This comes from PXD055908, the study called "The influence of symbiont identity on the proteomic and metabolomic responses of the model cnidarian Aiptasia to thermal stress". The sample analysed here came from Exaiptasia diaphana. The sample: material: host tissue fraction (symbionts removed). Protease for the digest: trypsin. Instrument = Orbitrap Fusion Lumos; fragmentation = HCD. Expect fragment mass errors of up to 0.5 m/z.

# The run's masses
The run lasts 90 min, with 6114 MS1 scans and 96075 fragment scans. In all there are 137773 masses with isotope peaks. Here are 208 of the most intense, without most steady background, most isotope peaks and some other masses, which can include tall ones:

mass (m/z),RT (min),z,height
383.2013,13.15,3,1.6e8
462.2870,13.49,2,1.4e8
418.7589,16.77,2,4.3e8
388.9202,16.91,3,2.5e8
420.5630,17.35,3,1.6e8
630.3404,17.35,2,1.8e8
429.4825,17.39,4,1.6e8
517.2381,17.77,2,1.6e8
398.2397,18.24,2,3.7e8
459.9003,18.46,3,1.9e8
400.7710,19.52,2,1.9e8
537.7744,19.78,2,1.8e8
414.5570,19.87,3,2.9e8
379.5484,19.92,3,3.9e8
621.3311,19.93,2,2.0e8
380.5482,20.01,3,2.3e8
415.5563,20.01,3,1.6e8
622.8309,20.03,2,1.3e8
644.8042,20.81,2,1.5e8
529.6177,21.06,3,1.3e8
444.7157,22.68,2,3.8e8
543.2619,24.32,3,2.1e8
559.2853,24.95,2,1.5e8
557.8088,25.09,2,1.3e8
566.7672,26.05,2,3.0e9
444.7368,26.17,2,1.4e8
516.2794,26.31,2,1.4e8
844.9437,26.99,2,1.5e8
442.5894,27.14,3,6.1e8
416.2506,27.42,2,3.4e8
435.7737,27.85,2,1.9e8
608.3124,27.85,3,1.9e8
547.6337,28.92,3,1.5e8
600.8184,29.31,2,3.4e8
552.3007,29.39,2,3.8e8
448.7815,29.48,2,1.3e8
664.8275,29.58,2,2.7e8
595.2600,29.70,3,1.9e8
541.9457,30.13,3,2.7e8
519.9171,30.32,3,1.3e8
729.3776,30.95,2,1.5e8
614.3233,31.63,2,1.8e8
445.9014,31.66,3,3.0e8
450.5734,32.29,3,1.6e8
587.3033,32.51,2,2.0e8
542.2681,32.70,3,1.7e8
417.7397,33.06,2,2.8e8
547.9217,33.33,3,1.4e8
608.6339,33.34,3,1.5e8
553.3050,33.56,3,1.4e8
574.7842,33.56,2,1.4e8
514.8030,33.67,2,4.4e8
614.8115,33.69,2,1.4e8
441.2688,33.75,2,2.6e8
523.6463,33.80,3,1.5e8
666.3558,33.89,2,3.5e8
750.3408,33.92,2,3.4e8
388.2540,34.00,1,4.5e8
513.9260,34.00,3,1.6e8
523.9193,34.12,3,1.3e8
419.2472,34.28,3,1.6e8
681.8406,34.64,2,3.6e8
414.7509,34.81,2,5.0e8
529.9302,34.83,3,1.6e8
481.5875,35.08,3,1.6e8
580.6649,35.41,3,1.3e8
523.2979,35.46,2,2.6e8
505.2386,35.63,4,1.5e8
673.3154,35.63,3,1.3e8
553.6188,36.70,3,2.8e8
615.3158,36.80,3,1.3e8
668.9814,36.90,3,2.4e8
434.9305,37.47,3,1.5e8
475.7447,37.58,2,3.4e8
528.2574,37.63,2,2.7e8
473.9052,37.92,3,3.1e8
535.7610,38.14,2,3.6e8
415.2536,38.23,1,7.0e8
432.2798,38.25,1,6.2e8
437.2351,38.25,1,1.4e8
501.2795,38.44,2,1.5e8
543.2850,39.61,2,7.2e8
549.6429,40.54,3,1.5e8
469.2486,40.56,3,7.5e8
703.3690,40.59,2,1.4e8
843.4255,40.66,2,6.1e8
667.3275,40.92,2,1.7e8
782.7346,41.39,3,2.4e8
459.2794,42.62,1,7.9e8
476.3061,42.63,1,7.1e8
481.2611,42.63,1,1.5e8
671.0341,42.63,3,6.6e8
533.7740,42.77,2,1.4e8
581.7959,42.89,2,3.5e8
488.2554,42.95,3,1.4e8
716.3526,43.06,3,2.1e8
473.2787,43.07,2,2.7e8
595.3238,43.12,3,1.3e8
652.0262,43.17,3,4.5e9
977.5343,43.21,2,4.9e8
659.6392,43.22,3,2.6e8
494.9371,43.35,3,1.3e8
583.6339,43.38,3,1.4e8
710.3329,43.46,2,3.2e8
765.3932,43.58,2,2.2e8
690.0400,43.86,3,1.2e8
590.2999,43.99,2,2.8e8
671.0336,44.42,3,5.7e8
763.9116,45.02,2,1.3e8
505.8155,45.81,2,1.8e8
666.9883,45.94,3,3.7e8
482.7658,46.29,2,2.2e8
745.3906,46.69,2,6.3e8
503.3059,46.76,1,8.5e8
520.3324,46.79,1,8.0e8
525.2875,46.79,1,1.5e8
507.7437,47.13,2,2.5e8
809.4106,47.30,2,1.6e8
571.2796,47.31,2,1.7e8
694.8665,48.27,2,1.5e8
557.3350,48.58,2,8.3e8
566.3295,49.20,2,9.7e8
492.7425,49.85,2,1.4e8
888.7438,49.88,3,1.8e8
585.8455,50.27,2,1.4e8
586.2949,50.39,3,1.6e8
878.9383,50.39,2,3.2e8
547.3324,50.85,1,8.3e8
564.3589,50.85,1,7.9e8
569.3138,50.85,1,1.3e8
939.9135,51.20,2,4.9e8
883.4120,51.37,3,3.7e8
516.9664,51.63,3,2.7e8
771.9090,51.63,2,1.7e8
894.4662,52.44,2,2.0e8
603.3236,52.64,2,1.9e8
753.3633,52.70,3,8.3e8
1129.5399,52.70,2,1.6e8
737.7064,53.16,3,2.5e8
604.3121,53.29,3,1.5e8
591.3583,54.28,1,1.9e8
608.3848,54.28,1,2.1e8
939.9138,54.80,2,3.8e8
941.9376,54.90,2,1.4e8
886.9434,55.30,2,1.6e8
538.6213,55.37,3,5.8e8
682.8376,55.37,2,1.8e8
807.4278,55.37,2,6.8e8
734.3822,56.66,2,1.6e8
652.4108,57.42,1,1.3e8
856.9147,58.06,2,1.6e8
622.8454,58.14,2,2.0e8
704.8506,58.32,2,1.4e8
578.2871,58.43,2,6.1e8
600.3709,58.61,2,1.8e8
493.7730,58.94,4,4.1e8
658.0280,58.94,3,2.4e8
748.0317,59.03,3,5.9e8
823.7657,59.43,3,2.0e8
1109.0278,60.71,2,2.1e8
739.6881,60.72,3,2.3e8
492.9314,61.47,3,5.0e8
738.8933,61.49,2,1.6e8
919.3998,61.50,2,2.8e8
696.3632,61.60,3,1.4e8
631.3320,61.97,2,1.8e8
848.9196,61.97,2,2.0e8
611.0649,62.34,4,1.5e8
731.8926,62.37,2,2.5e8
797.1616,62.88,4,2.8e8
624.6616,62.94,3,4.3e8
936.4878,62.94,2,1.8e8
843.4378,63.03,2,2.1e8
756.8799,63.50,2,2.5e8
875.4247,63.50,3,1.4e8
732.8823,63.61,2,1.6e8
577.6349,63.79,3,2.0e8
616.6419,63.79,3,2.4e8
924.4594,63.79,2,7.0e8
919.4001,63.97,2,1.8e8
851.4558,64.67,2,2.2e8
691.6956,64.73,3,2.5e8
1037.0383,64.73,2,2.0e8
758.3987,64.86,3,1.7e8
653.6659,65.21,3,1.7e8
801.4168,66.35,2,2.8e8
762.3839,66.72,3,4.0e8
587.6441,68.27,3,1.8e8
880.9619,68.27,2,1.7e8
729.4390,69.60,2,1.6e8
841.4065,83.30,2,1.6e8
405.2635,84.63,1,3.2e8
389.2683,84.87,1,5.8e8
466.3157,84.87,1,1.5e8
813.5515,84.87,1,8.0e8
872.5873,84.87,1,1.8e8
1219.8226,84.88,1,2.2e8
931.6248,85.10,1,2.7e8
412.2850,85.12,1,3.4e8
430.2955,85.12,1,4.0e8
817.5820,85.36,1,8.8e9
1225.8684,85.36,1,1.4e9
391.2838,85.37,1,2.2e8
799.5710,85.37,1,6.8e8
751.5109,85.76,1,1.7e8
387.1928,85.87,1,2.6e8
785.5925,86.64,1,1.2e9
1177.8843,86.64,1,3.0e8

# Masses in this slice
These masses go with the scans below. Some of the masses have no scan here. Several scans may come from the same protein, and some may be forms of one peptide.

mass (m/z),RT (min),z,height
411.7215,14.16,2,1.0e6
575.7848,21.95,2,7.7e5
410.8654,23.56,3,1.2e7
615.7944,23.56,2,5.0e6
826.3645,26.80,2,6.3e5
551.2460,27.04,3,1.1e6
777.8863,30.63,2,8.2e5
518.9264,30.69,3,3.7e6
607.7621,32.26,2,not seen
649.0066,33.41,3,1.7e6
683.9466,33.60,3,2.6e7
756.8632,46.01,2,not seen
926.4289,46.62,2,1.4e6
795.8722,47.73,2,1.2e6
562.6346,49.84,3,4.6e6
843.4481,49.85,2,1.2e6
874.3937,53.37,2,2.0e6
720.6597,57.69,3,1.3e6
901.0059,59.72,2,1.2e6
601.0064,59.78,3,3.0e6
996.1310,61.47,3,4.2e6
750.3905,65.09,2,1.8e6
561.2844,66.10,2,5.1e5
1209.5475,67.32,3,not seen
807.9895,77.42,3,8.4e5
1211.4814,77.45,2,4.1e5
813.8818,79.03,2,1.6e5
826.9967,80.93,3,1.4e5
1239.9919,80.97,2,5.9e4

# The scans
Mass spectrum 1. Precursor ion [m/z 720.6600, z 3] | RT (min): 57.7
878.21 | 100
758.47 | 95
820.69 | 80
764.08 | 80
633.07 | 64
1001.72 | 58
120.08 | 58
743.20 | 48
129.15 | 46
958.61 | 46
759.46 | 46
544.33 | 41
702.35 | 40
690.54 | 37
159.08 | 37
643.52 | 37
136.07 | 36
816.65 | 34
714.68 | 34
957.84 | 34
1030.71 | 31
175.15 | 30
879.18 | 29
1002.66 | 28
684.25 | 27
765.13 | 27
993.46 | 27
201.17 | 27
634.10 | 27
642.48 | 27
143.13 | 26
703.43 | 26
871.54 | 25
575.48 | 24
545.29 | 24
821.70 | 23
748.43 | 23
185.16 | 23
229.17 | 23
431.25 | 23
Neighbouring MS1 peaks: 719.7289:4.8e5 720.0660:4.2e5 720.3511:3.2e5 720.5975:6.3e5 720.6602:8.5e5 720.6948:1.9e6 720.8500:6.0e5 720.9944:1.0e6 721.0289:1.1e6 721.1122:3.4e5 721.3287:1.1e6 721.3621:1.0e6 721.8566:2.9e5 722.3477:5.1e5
Fragment annotation: 120.08 = immonium F, 159.08 = b2, 175.15 = y1, 575.48 = y9(2+) or b10-H2O(2+), 633.07 = y10(2+), 690.54 = y11(2+), 714.68 = precursor-H2O(3+), 764.08 = y12(2+), 820.69 = y13(2+), 878.21 = y14(2+), 957.84 = y15(2+), 993.46 = y8 or b17(2+), 1001.72 = y16(2+)
Likeliest peptide: TGSC(+57.02)DLFDDRVFESEINR, probability 0.99
Source protein: leucine--tRNA ligase (A0A913YK10)

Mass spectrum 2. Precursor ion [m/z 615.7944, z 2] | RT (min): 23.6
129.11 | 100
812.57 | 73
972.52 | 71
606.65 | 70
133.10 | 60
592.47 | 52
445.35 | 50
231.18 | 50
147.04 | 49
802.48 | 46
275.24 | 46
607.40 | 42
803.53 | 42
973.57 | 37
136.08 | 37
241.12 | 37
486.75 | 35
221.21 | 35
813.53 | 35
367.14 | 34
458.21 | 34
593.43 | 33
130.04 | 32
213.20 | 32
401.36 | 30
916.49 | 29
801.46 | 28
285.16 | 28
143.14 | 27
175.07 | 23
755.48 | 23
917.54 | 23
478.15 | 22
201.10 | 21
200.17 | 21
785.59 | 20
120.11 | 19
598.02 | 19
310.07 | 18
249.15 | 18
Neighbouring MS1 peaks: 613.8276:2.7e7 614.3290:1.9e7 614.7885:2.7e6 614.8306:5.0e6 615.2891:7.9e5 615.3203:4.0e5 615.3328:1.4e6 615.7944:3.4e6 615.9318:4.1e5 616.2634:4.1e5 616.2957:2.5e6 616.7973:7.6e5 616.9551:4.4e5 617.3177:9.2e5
Fragment annotation: 120.11 = immonium F, 129.11 = y1-H2O, 136.08 = immonium Y, 147.04 = y1, 231.18 = a2, 241.12 = b2-H2O, 275.24 = y2, 445.35 = y4, 458.21 = b4-H2O, 486.75 = y8(2+), 592.47 = y5, 606.65 = precursor-H2O(2+), 755.48 = y6, 812.57 = y7, 813.53 = y7+i, 972.52 = y8, 973.57 = y8+i
Likeliest peptide: EEC(+57.02)GYFGIKK, probability 0.99
Source protein: P-type domain-containing protein (A0A913Y570)

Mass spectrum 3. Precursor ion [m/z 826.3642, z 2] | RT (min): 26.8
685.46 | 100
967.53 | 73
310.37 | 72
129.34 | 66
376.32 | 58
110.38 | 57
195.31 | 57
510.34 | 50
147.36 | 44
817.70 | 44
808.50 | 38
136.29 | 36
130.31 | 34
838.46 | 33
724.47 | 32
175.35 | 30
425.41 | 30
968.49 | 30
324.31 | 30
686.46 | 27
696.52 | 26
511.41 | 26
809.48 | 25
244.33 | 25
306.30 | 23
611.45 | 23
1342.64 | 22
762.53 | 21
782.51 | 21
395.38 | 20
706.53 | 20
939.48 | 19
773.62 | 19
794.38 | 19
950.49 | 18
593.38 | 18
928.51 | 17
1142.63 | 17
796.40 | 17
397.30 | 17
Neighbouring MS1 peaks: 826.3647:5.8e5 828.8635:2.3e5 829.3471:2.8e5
Fragment annotation: 129.34 = y1-H2O, 136.29 = immonium Y, 147.36 = y1, 195.31 = b2, 306.30 = b3-H2O, 310.37 = y2, 324.31 = b3, 395.38 = b4, 425.41 = y3, 510.34 = b5, 593.38 = b6-H2O, 611.45 = b6, 685.46 = y5, 686.46 = y5+i, 696.52 = a7, 706.53 = b7-H2O, 724.47 = b7, 817.70 = precursor-H2O(2+), 838.46 = b8, 928.51 = y7, 950.49 = b9-NH3, 967.53 = b9, 968.49 = b9+i, 1142.63 = y9, 1342.64 = b12
Likeliest peptide: HGEADTLNEPYDYK, probability 0.99
Source protein: Metalloendopeptidase (A0A913XHA4)

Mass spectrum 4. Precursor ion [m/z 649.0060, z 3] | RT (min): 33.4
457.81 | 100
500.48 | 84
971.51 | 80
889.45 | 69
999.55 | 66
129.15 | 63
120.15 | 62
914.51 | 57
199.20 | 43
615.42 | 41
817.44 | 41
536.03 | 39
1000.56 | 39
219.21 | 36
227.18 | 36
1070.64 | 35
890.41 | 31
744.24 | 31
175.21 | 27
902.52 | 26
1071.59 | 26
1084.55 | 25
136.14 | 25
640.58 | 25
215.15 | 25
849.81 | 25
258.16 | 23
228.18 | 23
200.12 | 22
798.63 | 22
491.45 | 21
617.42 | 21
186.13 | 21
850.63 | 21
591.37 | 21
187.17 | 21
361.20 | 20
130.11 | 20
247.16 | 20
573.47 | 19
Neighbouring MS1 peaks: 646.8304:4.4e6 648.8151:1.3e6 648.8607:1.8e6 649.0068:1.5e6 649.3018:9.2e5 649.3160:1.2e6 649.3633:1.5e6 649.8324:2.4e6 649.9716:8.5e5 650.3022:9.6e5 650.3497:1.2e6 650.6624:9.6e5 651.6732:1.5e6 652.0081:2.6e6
Fragment annotation: 120.15 = immonium F, 175.21 = y1, 219.21 = a2, 247.16 = b2, 361.20 = b3, 573.47 = y12(2+), 849.81 = y17(2+), 889.45 = y9, 890.41 = y9+i
Likeliest peptide: FVNVQLVGAKPAC(+57.02)GANGSR, probability 0.90
Source protein: leucine--tRNA ligase (A0A913YK10)

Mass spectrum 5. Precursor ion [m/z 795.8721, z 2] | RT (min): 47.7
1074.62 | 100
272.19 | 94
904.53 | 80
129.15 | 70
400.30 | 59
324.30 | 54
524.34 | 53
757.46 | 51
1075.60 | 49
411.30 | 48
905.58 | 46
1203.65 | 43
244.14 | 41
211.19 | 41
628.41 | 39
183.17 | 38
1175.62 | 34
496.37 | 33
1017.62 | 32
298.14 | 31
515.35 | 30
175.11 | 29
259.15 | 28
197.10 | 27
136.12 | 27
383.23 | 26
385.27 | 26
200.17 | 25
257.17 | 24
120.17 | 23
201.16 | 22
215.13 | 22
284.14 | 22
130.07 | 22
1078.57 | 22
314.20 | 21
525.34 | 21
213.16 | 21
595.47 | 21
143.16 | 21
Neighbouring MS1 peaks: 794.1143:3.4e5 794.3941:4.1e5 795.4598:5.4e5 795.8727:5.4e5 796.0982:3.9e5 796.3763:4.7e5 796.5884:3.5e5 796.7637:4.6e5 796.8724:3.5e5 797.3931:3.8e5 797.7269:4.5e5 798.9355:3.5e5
Fragment annotation: 120.17 = immonium F, 175.11 = y1, 259.15 = b3, 272.19 = y2, 383.23 = y3-NH3, 400.30 = y3, 515.35 = y4, 628.41 = y5, 757.46 = y6, 904.53 = y7, 905.58 = y7+i, 1017.62 = y8, 1074.62 = y9, 1075.60 = y9+i, 1203.65 = y10
Likeliest peptide: SGNEEGLFEIDQPR, probability 0.99
Source protein: EGF-like domain-containing protein (A0A913XTW7)

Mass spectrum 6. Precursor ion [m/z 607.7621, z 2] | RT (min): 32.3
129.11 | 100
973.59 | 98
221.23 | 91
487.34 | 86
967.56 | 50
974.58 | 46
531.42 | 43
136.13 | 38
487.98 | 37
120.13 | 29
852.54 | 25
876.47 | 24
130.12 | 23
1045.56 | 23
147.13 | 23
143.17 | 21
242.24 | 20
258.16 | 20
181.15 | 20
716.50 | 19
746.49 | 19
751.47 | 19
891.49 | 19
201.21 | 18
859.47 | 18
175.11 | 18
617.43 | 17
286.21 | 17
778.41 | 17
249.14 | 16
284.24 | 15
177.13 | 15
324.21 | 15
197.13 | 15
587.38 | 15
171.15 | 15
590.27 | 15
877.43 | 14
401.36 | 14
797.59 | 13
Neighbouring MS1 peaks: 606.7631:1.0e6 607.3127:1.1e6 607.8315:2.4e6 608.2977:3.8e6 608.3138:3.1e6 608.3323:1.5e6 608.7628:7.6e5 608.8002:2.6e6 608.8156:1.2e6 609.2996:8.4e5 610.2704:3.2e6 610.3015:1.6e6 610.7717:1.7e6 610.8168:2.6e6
Fragment annotation: 129.11 = y1-H2O, 147.13 = y1, 324.21 = b2, 778.41 = y6, 891.49 = y7
Likeliest peptide: YC(+57.02)INIDEC(+57.02)K, probability 0.90
Source protein: EGF-like domain-containing protein (A0A913XTW7)

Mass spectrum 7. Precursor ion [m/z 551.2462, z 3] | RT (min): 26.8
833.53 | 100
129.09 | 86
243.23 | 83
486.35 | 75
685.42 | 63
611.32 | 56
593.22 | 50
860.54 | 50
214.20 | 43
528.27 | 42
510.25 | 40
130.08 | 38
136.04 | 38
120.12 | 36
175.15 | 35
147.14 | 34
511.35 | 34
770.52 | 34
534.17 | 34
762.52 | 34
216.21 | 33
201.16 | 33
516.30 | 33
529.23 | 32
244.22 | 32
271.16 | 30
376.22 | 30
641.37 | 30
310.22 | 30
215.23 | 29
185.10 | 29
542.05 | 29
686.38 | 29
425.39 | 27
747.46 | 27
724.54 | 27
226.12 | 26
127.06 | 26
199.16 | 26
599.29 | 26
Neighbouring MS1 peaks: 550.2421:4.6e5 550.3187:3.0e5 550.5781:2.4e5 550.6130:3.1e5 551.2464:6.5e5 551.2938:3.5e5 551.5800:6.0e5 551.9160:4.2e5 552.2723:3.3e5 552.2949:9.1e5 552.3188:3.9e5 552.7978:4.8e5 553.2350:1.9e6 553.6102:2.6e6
The same neutral mass as scan 3, in a different charge state and at about the same time. The peaks in common include scan 3's b5, b6, b7, y1, y2, y3 and y5.
Fragment annotation: 129.09 = y1-H2O, 136.04 = immonium Y, 147.14 = y1, 310.22 = y2, 425.39 = y3, 510.25 = b5, 611.32 = b6, 685.42 = y5, 686.38 = y5+i, 724.54 = b7
Likeliest peptide: HGEADTLNEPYDYK, probability 0.99
Source protein: Metalloendopeptidase (A0A913XHA4)

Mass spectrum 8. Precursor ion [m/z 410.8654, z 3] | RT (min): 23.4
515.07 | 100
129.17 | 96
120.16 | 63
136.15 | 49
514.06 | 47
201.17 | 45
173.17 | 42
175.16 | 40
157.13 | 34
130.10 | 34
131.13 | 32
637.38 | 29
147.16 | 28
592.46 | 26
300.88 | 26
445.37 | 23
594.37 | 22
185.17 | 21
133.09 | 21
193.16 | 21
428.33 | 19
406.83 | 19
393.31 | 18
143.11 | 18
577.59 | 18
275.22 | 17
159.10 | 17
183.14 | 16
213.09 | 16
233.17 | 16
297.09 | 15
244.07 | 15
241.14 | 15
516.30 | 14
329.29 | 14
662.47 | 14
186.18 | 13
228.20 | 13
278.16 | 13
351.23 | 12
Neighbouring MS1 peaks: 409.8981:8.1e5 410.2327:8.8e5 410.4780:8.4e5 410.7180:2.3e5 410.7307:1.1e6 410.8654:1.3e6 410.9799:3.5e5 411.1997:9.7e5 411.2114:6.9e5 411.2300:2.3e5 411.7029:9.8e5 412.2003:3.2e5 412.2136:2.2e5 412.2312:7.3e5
The same neutral mass as scan 2, at another charge and at about the same time. The peaks in common include that scan's y1, y2, y4 and y5.
Fragment annotation: 120.16 = immonium F, 129.17 = y1-H2O, 136.15 = immonium Y, 147.16 = y1, 241.14 = b2-H2O, 275.22 = y2, 297.09 = y5(2+), 406.83 = y7(2+), 428.33 = y4-NH3, 445.37 = y4, 592.46 = y5
Likeliest peptide: EEC(+57.02)GYFGIKK, probability 0.99
Source protein: P-type domain-containing protein (A0A913Y570)

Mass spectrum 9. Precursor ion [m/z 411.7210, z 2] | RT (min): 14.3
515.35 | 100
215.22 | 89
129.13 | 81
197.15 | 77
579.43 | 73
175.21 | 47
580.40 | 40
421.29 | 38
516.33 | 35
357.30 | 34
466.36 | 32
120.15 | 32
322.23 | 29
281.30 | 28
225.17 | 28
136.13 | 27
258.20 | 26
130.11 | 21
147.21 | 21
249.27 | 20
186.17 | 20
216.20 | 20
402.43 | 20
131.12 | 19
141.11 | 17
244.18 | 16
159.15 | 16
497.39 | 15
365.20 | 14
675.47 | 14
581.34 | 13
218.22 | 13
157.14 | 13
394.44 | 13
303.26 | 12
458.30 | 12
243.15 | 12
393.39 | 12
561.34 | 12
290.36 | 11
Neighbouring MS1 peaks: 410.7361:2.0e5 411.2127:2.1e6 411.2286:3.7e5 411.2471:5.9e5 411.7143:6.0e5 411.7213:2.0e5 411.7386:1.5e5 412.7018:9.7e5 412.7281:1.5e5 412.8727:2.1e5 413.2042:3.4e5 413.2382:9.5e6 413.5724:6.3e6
Fragment annotation: no assignments
Likeliest peptide: no peptide assigned

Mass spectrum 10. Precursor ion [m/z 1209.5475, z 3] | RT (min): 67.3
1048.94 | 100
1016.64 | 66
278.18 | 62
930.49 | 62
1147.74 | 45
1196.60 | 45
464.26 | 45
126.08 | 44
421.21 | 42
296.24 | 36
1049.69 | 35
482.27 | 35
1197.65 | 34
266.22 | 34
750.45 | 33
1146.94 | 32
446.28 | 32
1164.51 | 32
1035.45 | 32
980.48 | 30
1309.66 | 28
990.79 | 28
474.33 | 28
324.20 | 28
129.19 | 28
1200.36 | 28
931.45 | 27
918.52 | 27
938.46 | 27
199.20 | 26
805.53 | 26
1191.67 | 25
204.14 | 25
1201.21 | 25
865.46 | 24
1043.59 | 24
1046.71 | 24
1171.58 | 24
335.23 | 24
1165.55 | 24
Fragment annotation: 129.19 = y1-H2O, 266.22 = b3-H2O, 464.26 = b5-H2O, 474.33 = y4, 482.27 = b5, 750.45 = y6, 805.53 = y13(2+), 865.46 = y7, 980.48 = y8, 990.79 = y17(2+), 1048.94 = y27(3+), 1146.94 = y30(3+), 1196.60 = y10, 1197.65 = y10+i, 1309.66 = y11
Likeliest peptide: EGPPTPPPEPEWSDEPSSVYHLTDDDFEDVIK isolated at M+2, probability 0.90
Source protein: Thioredoxin domain-containing protein (A0A913YAP3)

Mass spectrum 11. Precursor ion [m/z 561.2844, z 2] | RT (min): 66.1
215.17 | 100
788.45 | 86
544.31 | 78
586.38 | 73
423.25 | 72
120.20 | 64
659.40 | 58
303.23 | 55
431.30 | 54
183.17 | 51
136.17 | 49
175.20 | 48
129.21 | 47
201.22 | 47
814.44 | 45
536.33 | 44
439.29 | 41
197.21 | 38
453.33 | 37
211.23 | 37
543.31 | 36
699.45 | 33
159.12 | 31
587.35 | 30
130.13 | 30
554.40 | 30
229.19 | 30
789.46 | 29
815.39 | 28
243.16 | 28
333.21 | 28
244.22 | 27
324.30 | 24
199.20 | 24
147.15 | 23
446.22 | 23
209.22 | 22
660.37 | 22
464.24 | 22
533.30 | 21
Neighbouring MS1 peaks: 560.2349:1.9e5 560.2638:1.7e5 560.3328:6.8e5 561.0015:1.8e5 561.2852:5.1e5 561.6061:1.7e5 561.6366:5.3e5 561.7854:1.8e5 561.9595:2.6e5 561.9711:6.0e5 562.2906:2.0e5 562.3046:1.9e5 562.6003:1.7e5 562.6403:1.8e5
Fragment annotation: 120.20 = immonium F, 136.17 = immonium Y, 175.20 = y1, 209.22 = b2, 423.25 = b4, 439.29 = y3, 536.33 = b5, 586.38 = y4, 587.35 = y4+i, 699.45 = y5, 814.44 = y6, 815.39 = y6+i
Likeliest peptide: (-17.03)-QPVDLFTYR, probability 0.99
Source protein: EGF-like domain-containing protein (A0A913XTW7)

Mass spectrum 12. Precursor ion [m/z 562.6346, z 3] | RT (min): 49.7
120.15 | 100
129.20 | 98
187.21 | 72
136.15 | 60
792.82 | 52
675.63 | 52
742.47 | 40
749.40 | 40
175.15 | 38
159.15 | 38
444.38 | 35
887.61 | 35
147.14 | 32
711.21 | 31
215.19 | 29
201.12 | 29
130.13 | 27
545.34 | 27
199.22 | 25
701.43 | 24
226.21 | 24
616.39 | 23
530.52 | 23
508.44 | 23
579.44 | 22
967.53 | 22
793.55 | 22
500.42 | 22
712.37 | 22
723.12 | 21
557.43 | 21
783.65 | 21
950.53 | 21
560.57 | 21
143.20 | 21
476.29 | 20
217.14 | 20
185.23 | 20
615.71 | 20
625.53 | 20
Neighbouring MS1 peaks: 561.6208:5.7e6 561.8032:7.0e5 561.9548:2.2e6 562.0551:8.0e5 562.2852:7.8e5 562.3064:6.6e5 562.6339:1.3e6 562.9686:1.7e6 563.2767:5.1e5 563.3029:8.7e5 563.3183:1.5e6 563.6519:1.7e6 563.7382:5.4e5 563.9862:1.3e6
Fragment annotation: 120.15 = immonium F, 129.20 = y1-H2O, 136.15 = immonium Y, 147.14 = y1, 199.22 = b2-H2O, 217.14 = b2, 508.44 = y4, 545.34 = b9-H2O(2+), 579.44 = y5, 701.43 = b6-H2O, 742.47 = y6, 950.53 = y8-NH3, 967.53 = y8
Likeliest peptide: ESFLKNPQYAFTIK, probability 0.95
Source protein: Calpain-5-like (A0A913XG94)

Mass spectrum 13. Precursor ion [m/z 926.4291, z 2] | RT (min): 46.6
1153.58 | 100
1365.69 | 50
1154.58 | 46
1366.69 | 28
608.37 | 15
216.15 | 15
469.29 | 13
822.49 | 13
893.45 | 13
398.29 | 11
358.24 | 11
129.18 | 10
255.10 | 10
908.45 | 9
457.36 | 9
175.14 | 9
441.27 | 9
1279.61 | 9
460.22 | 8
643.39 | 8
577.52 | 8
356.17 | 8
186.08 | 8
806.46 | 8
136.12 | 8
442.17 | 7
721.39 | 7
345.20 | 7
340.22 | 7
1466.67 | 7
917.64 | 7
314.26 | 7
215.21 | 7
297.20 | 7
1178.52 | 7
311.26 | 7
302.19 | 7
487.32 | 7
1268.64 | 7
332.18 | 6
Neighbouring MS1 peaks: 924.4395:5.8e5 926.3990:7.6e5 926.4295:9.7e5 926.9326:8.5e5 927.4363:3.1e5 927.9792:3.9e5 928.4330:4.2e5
Fragment annotation: 136.12 = immonium Y, 175.14 = y1, 186.08 = b3, 215.21 = y2-NH3, 255.10 = b4-H2O, 358.24 = a5, 469.29 = b6-H2O, 487.32 = b6, 577.52 = y10(2+), 608.37 = y5, 721.39 = y6, 822.49 = y7, 893.45 = y8, 917.64 = precursor-H2O(2+), 1153.58 = y10, 1154.58 = y10+i, 1268.64 = y11, 1365.69 = y12, 1366.69 = y12+i, 1466.67 = y13
Likeliest peptide: GGASLTPDPYATISC(+57.02)EGR, probability 0.99
Source protein: Calpain-5-like (A0A913XG94)

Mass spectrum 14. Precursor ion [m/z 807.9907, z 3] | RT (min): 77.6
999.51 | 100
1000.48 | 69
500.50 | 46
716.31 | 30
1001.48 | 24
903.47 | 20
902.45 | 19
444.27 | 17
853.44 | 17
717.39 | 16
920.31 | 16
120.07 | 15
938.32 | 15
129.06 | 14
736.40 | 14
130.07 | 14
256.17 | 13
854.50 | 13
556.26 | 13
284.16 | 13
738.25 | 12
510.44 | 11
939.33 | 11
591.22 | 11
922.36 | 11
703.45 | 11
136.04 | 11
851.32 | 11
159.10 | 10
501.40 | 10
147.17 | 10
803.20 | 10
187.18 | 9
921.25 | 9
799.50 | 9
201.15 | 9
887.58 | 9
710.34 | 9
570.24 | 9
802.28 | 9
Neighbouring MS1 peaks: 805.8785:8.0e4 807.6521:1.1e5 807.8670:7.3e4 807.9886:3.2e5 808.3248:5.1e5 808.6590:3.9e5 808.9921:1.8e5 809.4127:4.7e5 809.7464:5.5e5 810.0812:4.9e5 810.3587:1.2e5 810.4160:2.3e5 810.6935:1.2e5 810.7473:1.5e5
Fragment annotation: 120.07 = immonium F, 147.17 = y1, 159.10 = immonium W, 500.50 = y7(2+), 556.26 = y4, 703.45 = b12-H2O(2+), 716.31 = y5, 717.39 = y5+i, 736.40 = b5, 802.28 = precursor-H2O(3+), 851.32 = b6, 902.45 = y6, 920.31 = b7-H2O, 938.32 = b7, 939.33 = b7+i, 999.51 = y7, 1000.48 = y7+i
Likeliest peptide: NC(+57.02)C(+57.02)WDDSVESGIPWC(+57.02)FFDK, probability 0.90
Source protein: P-type domain-containing protein (A0A913Y570)

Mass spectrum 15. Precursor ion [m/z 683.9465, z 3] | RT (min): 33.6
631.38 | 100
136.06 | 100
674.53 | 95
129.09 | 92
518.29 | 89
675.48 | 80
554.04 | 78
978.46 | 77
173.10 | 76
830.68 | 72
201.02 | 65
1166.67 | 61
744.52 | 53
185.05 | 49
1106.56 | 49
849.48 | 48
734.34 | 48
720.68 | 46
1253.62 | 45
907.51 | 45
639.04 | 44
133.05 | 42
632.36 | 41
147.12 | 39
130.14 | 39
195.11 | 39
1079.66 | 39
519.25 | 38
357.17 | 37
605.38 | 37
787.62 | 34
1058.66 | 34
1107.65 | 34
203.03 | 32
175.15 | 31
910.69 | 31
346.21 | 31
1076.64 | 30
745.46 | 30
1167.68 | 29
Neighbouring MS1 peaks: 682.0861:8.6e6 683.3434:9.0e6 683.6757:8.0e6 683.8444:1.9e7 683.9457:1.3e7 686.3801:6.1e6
Fragment annotation: 136.06 = immonium Y, 175.15 = y1, 203.03 = a2, 346.21 = y3, 554.04 = y9(2+), 605.38 = y5, 639.04 = y11(2+), 720.68 = y12(2+), 734.34 = y6, 830.68 = y14(2+), 849.48 = y7, 910.69 = y15(2+), 978.46 = y8, 1106.56 = y9, 1107.65 = y9+i
Likeliest peptide: DDC(+57.02)GYYGIKEDEC(+57.02)VNGR, probability 0.99
Source protein: P-type domain-containing protein (A0A913Y570)

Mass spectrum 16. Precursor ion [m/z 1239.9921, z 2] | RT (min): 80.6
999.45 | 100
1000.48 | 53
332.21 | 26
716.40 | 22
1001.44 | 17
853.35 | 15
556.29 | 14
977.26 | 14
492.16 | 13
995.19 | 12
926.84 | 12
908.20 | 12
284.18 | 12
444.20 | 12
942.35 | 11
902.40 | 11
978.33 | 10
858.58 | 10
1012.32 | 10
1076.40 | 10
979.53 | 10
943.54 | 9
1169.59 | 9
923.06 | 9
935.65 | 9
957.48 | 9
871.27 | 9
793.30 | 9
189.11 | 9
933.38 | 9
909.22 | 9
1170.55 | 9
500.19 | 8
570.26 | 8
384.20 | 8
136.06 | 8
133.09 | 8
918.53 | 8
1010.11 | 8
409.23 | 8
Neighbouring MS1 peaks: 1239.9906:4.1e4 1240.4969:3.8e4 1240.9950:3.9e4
Relative to scan 14, this peptide measures about 57.02 Da heavier. Recurring here: scan 14's y4, y5, y6 and y7. Moved by the same mass: that scan's b5 to 793.30, b6 to 908.20, b7 to 995.19.
Fragment annotation: 332.21 = b2, 409.23 = y3, 492.16 = b3, 556.29 = y4, 716.40 = y5, 793.30 = b5, 902.40 = y6, 908.20 = b6, 909.22 = b6+i, 977.26 = b7-H2O, 995.19 = b7, 999.45 = y7, 1000.48 = y7+i, 1076.40 = b8-H2O, 1169.59 = y9, 1170.55 = y9+i
Likeliest peptide: (+57.02)-NC(+57.02)C(+57.02)WDDSVESGIPWC(+57.02)FFDK, probability 0.90
Source protein: P-type domain-containing protein (A0A913Y570)

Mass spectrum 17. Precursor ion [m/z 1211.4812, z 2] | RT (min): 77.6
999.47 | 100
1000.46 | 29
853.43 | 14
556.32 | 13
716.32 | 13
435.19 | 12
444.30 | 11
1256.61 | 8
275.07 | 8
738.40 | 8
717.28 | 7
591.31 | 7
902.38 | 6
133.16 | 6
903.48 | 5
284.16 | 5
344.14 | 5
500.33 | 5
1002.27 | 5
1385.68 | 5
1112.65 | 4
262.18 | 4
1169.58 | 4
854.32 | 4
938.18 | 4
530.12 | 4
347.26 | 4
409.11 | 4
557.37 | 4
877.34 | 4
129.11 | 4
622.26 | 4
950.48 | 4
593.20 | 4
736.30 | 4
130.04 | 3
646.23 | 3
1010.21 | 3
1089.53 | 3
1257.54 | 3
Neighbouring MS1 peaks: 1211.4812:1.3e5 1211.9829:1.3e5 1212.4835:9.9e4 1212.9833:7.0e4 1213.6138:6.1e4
Same neutral mass as scan 14, in a different charge state and at about the same time. Recurring here: that scan's b5, b7, y4, y5, y6 and y7.
Fragment annotation: 129.11 = y1-H2O, 262.18 = y2, 275.07 = b2, 409.11 = y3, 435.19 = b3, 556.32 = y4, 557.37 = y4+i, 593.20 = a4, 716.32 = y5, 717.28 = y5+i, 736.30 = b5, 902.38 = y6, 938.18 = b7, 999.47 = y7, 1000.46 = y7+i, 1112.65 = y8, 1169.58 = y9, 1256.61 = y10, 1257.54 = y10+i, 1385.68 = y11
Likeliest peptide: NC(+57.02)C(+57.02)WDDSVESGIPWC(+57.02)FFDK, probability 0.99
Source protein: P-type domain-containing protein (A0A913Y570)

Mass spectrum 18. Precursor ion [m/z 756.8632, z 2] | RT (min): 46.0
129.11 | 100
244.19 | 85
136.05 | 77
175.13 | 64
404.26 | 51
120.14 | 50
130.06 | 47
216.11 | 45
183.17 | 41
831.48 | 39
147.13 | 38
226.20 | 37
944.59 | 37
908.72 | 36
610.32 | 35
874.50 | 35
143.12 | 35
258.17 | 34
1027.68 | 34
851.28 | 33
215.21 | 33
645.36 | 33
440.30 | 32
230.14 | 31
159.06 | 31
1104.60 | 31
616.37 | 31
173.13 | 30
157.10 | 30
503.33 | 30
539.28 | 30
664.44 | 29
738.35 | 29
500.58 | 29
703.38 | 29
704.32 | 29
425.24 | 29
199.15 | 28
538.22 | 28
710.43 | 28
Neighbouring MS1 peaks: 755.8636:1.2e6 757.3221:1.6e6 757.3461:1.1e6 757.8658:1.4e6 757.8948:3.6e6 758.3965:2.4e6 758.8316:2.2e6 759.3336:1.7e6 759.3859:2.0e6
Fragment annotation: 129.11 = y1-H2O, 136.05 = immonium Y, 147.13 = y1, 226.20 = y2-H2O, 244.19 = y2, 404.26 = y3, 503.33 = y4, 616.37 = y5, 664.44 = b6-H2O, 703.38 = y6, 831.48 = y7, 944.59 = y8, 1104.60 = y9
Likeliest peptide: GSYTC(+57.02)IQSIVC(+57.02)PK, probability 0.99
Source protein: EGF-like domain-containing protein (A0A913XTW7)

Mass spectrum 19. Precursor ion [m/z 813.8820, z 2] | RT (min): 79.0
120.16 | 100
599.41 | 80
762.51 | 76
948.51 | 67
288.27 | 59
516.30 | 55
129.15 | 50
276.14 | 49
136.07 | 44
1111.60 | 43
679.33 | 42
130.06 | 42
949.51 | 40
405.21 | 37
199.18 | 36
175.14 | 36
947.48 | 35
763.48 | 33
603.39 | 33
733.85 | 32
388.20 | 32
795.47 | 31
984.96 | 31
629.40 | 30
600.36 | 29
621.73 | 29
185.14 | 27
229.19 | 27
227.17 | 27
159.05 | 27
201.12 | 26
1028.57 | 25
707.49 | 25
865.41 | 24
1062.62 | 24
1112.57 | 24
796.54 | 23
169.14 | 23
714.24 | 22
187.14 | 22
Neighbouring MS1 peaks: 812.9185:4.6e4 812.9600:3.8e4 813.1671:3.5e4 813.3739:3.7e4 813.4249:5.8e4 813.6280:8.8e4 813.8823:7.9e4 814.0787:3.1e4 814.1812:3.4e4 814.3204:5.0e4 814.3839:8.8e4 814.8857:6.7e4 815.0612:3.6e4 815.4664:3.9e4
Fragment annotation: 120.16 = immonium F, 136.07 = immonium Y, 159.05 = immonium W, 175.14 = y1, 288.27 = y2, 388.20 = b3, 516.30 = b4, 599.41 = y5, 600.36 = y5+i, 679.33 = b5, 762.51 = y6, 763.48 = y6+i, 865.41 = b6, 948.51 = y7, 949.51 = y7+i, 1028.57 = b7, 1111.60 = y8, 1112.57 = y8+i
Likeliest peptide: (-17.03)-QEFQYWYPVDLR, probability 0.99
Source protein: leucine--tRNA ligase (A0A913YK10)

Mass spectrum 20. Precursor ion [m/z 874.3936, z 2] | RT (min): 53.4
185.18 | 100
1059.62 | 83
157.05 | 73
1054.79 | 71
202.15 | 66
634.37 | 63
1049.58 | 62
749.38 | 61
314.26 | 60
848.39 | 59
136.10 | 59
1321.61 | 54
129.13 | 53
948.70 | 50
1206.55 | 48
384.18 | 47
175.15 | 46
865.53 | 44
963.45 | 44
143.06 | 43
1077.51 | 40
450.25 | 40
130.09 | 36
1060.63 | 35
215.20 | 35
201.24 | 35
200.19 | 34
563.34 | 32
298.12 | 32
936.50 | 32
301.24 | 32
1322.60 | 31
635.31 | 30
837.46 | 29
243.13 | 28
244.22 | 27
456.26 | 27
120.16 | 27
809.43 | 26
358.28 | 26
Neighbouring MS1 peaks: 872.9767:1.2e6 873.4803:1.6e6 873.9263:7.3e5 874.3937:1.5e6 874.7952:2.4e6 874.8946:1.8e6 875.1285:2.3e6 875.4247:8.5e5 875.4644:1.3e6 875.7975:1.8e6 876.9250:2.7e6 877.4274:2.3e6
Fragment annotation: 157.05 = a2 or y1-H2O, 175.15 = y1, 185.18 = b2, 314.26 = b3, 450.25 = y3, 563.34 = y4, 634.37 = y5, 635.31 = y5+i, 749.38 = y6, 848.39 = y7, 865.53 = precursor-H2O(2+), 963.45 = y8, 1077.51 = y9, 1206.55 = y10, 1321.61 = y11, 1322.60 = y11+i
Likeliest peptide: ALELDENDVDALC(+57.02)DR, probability 0.99
Source protein: J domain-containing protein (A0A913WWP3)

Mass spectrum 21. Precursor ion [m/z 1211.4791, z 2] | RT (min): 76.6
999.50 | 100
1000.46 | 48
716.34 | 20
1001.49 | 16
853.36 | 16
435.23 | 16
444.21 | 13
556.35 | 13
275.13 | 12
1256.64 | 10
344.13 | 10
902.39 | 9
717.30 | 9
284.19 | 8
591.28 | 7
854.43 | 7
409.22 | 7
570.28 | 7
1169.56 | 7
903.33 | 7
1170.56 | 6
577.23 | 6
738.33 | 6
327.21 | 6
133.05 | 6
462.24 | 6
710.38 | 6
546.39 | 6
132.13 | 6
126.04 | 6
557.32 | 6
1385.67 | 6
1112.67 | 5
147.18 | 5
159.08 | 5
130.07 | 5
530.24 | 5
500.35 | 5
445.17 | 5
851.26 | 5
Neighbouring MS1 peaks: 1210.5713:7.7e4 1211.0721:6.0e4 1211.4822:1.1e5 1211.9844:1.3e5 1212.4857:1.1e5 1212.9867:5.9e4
Same precursor as scan 17. Shared peaks include that scan's y4, y5, y6, y7, y8, y9, y10 and y11.
Fragment annotation: 130.07 = y1-NH3, 147.18 = y1, 159.08 = immonium W, 275.13 = b2, 409.22 = y3, 435.23 = b3, 556.35 = y4, 557.32 = y4+i, 716.34 = y5, 717.30 = y5+i, 851.26 = b6, 902.39 = y6, 903.33 = y6+i, 999.50 = y7, 1000.46 = y7+i, 1112.67 = y8, 1169.56 = y9, 1256.64 = y10, 1385.67 = y11
Likeliest peptide: NC(+57.02)C(+57.02)WDDSVESGIPWC(+57.02)FFDK, probability 0.99
Source protein: P-type domain-containing protein (A0A913Y570)

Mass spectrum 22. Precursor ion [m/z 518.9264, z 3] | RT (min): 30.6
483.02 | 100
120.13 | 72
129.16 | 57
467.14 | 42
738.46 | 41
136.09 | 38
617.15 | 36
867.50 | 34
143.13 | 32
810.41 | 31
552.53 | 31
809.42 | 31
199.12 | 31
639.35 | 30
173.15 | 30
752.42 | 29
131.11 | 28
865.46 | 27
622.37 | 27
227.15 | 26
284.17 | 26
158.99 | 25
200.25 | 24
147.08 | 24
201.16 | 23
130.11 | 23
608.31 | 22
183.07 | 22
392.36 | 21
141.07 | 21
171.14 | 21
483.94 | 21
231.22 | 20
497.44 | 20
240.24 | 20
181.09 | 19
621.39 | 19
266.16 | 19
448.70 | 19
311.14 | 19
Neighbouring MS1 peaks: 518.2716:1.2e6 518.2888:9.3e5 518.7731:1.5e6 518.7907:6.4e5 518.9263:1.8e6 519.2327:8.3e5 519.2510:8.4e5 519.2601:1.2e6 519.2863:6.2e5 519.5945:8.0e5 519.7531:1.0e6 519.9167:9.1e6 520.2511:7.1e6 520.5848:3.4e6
Fragment annotation: 120.13 = immonium F, 129.16 = y1-H2O, 131.11 = a2, 136.09 = immonium Y, 141.07 = b2-H2O, 147.08 = y1, 158.99 = b2, 497.44 = y8(2+), 809.42 = y6
Likeliest peptide: SAFQQAINDYNRK, probability 0.90
Source protein: Metalloendopeptidase (A0A913XHA4)

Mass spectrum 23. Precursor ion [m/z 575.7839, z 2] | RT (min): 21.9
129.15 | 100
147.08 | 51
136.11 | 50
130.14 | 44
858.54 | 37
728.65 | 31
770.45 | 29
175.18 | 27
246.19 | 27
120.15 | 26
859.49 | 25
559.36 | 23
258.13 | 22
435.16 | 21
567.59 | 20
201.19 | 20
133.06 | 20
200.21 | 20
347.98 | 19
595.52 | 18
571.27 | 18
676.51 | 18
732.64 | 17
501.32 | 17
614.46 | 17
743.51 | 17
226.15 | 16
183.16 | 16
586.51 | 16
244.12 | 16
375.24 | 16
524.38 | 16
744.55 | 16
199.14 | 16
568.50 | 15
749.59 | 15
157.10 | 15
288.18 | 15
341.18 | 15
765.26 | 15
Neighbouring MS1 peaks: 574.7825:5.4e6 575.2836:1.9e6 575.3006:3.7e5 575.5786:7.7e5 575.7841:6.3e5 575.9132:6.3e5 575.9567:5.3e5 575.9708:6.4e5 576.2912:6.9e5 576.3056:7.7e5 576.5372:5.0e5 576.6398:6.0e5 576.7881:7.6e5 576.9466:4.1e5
Fragment annotation: no assignments
Likeliest peptide: none found

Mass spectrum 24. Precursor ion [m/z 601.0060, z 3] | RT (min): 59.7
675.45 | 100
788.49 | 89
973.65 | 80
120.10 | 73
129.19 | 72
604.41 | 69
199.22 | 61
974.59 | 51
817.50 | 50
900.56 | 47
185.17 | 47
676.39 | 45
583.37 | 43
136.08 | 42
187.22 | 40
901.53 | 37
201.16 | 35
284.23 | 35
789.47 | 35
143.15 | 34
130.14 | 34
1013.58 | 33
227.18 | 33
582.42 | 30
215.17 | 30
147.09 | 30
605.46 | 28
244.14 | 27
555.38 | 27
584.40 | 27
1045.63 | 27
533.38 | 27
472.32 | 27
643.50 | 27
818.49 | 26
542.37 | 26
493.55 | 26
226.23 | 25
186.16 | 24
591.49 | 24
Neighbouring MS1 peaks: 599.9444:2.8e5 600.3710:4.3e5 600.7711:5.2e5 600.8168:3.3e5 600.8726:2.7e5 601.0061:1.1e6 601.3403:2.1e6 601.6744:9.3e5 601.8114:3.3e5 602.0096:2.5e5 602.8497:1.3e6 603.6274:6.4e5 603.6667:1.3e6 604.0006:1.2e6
Fragment annotation: 129.19 = y1-H2O, 147.09 = y1, 187.22 = a2, 215.17 = b2, 533.38 = y5, 604.41 = y6, 605.46 = y6+i, 643.50 = b6, 675.45 = y7, 676.39 = y7+i, 788.49 = y8, 789.47 = y8+i, 900.56 = b9, 1013.58 = b10, 1045.63 = y11
Likeliest peptide: TLKDQGISGILAAVDATK, probability 0.99
Source protein: Thioredoxin domain-containing protein (A0A913YAP3)

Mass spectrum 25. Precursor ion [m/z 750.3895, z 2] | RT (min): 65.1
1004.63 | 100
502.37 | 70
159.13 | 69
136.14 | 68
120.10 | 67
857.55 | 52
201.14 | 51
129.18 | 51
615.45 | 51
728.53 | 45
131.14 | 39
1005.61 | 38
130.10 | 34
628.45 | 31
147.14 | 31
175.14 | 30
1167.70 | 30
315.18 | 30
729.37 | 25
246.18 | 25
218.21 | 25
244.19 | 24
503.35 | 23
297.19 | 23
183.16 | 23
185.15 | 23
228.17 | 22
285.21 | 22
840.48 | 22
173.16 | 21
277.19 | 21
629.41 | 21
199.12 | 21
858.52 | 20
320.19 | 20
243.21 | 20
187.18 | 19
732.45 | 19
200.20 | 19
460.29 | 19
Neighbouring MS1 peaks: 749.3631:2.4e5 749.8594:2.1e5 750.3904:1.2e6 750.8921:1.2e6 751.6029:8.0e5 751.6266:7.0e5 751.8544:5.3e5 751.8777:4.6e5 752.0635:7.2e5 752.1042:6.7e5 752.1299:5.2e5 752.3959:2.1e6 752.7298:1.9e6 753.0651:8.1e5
Fragment annotation: 120.10 = immonium F, 129.18 = y1-H2O, 131.14 = a2, 136.14 = immonium Y, 147.14 = y1, 159.13 = b2, 201.14 = y2-NH3, 218.21 = y2 or a3, 228.17 = b3-H2O, 246.18 = b3, 315.18 = b4-H2O, 502.37 = y5, 503.35 = y5+i, 615.45 = y6, 728.53 = y7, 729.37 = y7+i, 840.48 = y8-NH3, 857.55 = y8, 858.52 = y8+i, 1004.63 = y9, 1005.61 = y9+i, 1167.70 = y10
Likeliest peptide: SASSYFELLGNIAK, probability 0.99
Source protein: Thioredoxin domain-containing protein (A0A913YAP3)

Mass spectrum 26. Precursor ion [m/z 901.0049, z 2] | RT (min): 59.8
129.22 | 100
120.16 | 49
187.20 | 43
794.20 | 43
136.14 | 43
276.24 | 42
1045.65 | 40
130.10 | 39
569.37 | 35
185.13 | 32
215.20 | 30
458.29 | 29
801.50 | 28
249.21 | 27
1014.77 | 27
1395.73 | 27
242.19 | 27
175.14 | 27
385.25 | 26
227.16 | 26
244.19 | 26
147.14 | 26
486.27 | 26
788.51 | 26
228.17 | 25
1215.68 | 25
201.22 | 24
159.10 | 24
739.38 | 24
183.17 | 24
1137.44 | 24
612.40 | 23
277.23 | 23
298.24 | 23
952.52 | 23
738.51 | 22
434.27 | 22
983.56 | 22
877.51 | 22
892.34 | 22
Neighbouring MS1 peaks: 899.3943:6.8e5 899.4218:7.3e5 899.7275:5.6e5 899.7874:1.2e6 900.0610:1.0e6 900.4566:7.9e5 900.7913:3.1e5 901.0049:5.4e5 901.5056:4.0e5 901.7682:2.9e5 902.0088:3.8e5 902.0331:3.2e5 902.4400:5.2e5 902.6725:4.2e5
Same neutral mass as scan 24, at another charge and at about the same time. The peaks in common include that scan's b2, y1, y8 and y11.
Fragment annotation: 129.22 = y1-H2O, 147.14 = y1, 187.20 = a2, 215.20 = b2, 434.27 = y4, 458.29 = b4, 569.37 = b5-NH3, 738.51 = b7-H2O, 739.38 = b7-NH3, 788.51 = y8, 794.20 = y16(2+), 892.34 = precursor-H2O(2+), 1045.65 = y11, 1215.68 = y13
Likeliest peptide: TLKDQGISGILAAVDATK, probability 0.90
Source protein: Thioredoxin domain-containing protein (A0A913YAP3)

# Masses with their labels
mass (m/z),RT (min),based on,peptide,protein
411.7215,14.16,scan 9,unknown,-
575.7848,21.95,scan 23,unknown,-
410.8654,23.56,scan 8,EEC(+57.02)GYFGIKK,P-type domain-containing protein (A0A913Y570)
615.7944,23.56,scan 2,EEC(+57.02)GYFGIKK,P-type domain-containing protein (A0A913Y570)
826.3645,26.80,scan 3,HGEADTLNEPYDYK,Metalloendopeptidase (A0A913XHA4)
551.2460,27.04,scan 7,HGEADTLNEPYDYK,Metalloendopeptidase (A0A913XHA4)
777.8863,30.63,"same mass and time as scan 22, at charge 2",SAFQQAINDYNRK,Metalloendopeptidase (A0A913XHA4)
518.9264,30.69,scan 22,SAFQQAINDYNRK,Metalloendopeptidase (A0A913XHA4)
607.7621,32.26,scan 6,YC(+57.02)INIDEC(+57.02)K,EGF-like domain-containing protein (A0A913XTW7)
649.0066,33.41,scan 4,FVNVQLVGAKPAC(+57.02)GANGSR,leucine--tRNA ligase (A0A913YK10)
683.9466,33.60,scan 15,DDC(+57.02)GYYGIKEDEC(+57.02)VNGR,P-type domain-containing protein (A0A913Y570)
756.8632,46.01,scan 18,GSYTC(+57.02)IQSIVC(+57.02)PK,EGF-like domain-containing protein (A0A913XTW7)
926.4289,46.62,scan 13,GGASLTPDPYATISC(+57.02)EGR,Calpain-5-like (A0A913XG94)
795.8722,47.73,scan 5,SGNEEGLFEIDQPR,EGF-like domain-containing protein (A0A913XTW7)
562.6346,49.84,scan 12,ESFLKNPQYAFTIK,Calpain-5-like (A0A913XG94)
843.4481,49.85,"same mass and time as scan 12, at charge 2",ESFLKNPQYAFTIK,Calpain-5-like (A0A913XG94)
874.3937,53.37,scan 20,ALELDENDVDALC(+57.02)DR,J domain-containing protein (A0A913WWP3)
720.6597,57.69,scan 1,TGSC(+57.02)DLFDDRVFESEINR,leucine--tRNA ligase (A0A913YK10)
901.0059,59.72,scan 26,TLKDQGISGILAAVDATK,Thioredoxin domain-containing protein (A0A913YAP3)
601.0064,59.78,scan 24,TLKDQGISGILAAVDATK,Thioredoxin domain-containing protein (A0A913YAP3)
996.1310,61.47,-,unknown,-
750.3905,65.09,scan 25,SASSYFELLGNIAK,Thioredoxin domain-containing protein (A0A913YAP3)
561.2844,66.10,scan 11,(-17.03)-QPVDLFTYR,EGF-like domain-containing protein (A0A913XTW7)
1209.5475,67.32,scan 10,EGPPTPPPEPEWSDEPSSVYHLTDDDFEDVIK isolated at M+2,Thioredoxin domain-containing protein (A0A913YAP3)
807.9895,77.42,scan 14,NC(+57.02)C(+57.02)WDDSVESGIPWC(+57.02)FFDK,P-type domain-containing protein (A0A913Y570)
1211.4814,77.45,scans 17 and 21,NC(+57.02)C(+57.02)WDDSVESGIPWC(+57.02)FFDK,P-type domain-containing protein (A0A913Y570)
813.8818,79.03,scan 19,(-17.03)-QEFQYWYPVDLR,leucine--tRNA ligase (A0A913YK10)
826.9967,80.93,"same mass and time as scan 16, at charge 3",(+57.02)-NC(+57.02)C(+57.02)WDDSVESGIPWC(+57.02)FFDK,P-type domain-containing protein (A0A913Y570)
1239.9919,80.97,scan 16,(+57.02)-NC(+57.02)C(+57.02)WDDSVESGIPWC(+57.02)FFDK,P-type domain-containing protein (A0A913Y570)

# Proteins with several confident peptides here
- Scans 1, 4 and 19: 3 peptides of leucine--tRNA ligase (A0A913YK10). These scans cover residues 687-698, 813-830 and 1115-1133 of its 1197 residues.
- Scans 2, 8, 14, 15, 16, 17 and 21: 3 peptides of P-type domain-containing protein (A0A913Y570). These scans cover residues 45-80 and 96-105 of its 140 residues.
- Scans 3, 7 and 22: 2 peptides of Metalloendopeptidase (A0A913XHA4). These scans cover residues 108-120 and 211-224 of its 383 residues.
- Scans 5, 6, 11 and 18: 4 peptides of EGF-like domain-containing protein (A0A913XTW7). These scans cover residues 536-548, 695-703, 867-875 and 895-908 of its 959 residues.
- Scans 10, 24, 25 and 26: 3 peptides of Thioredoxin domain-containing protein (A0A913YAP3). These scans cover residues 63-76, 319-336 and 504-535 of its 860 residues.
- Scans 12 and 13: 2 peptides of Calpain-5-like (A0A913XG94). These scans cover residues 380-393 and 533-550 of its 644 residues.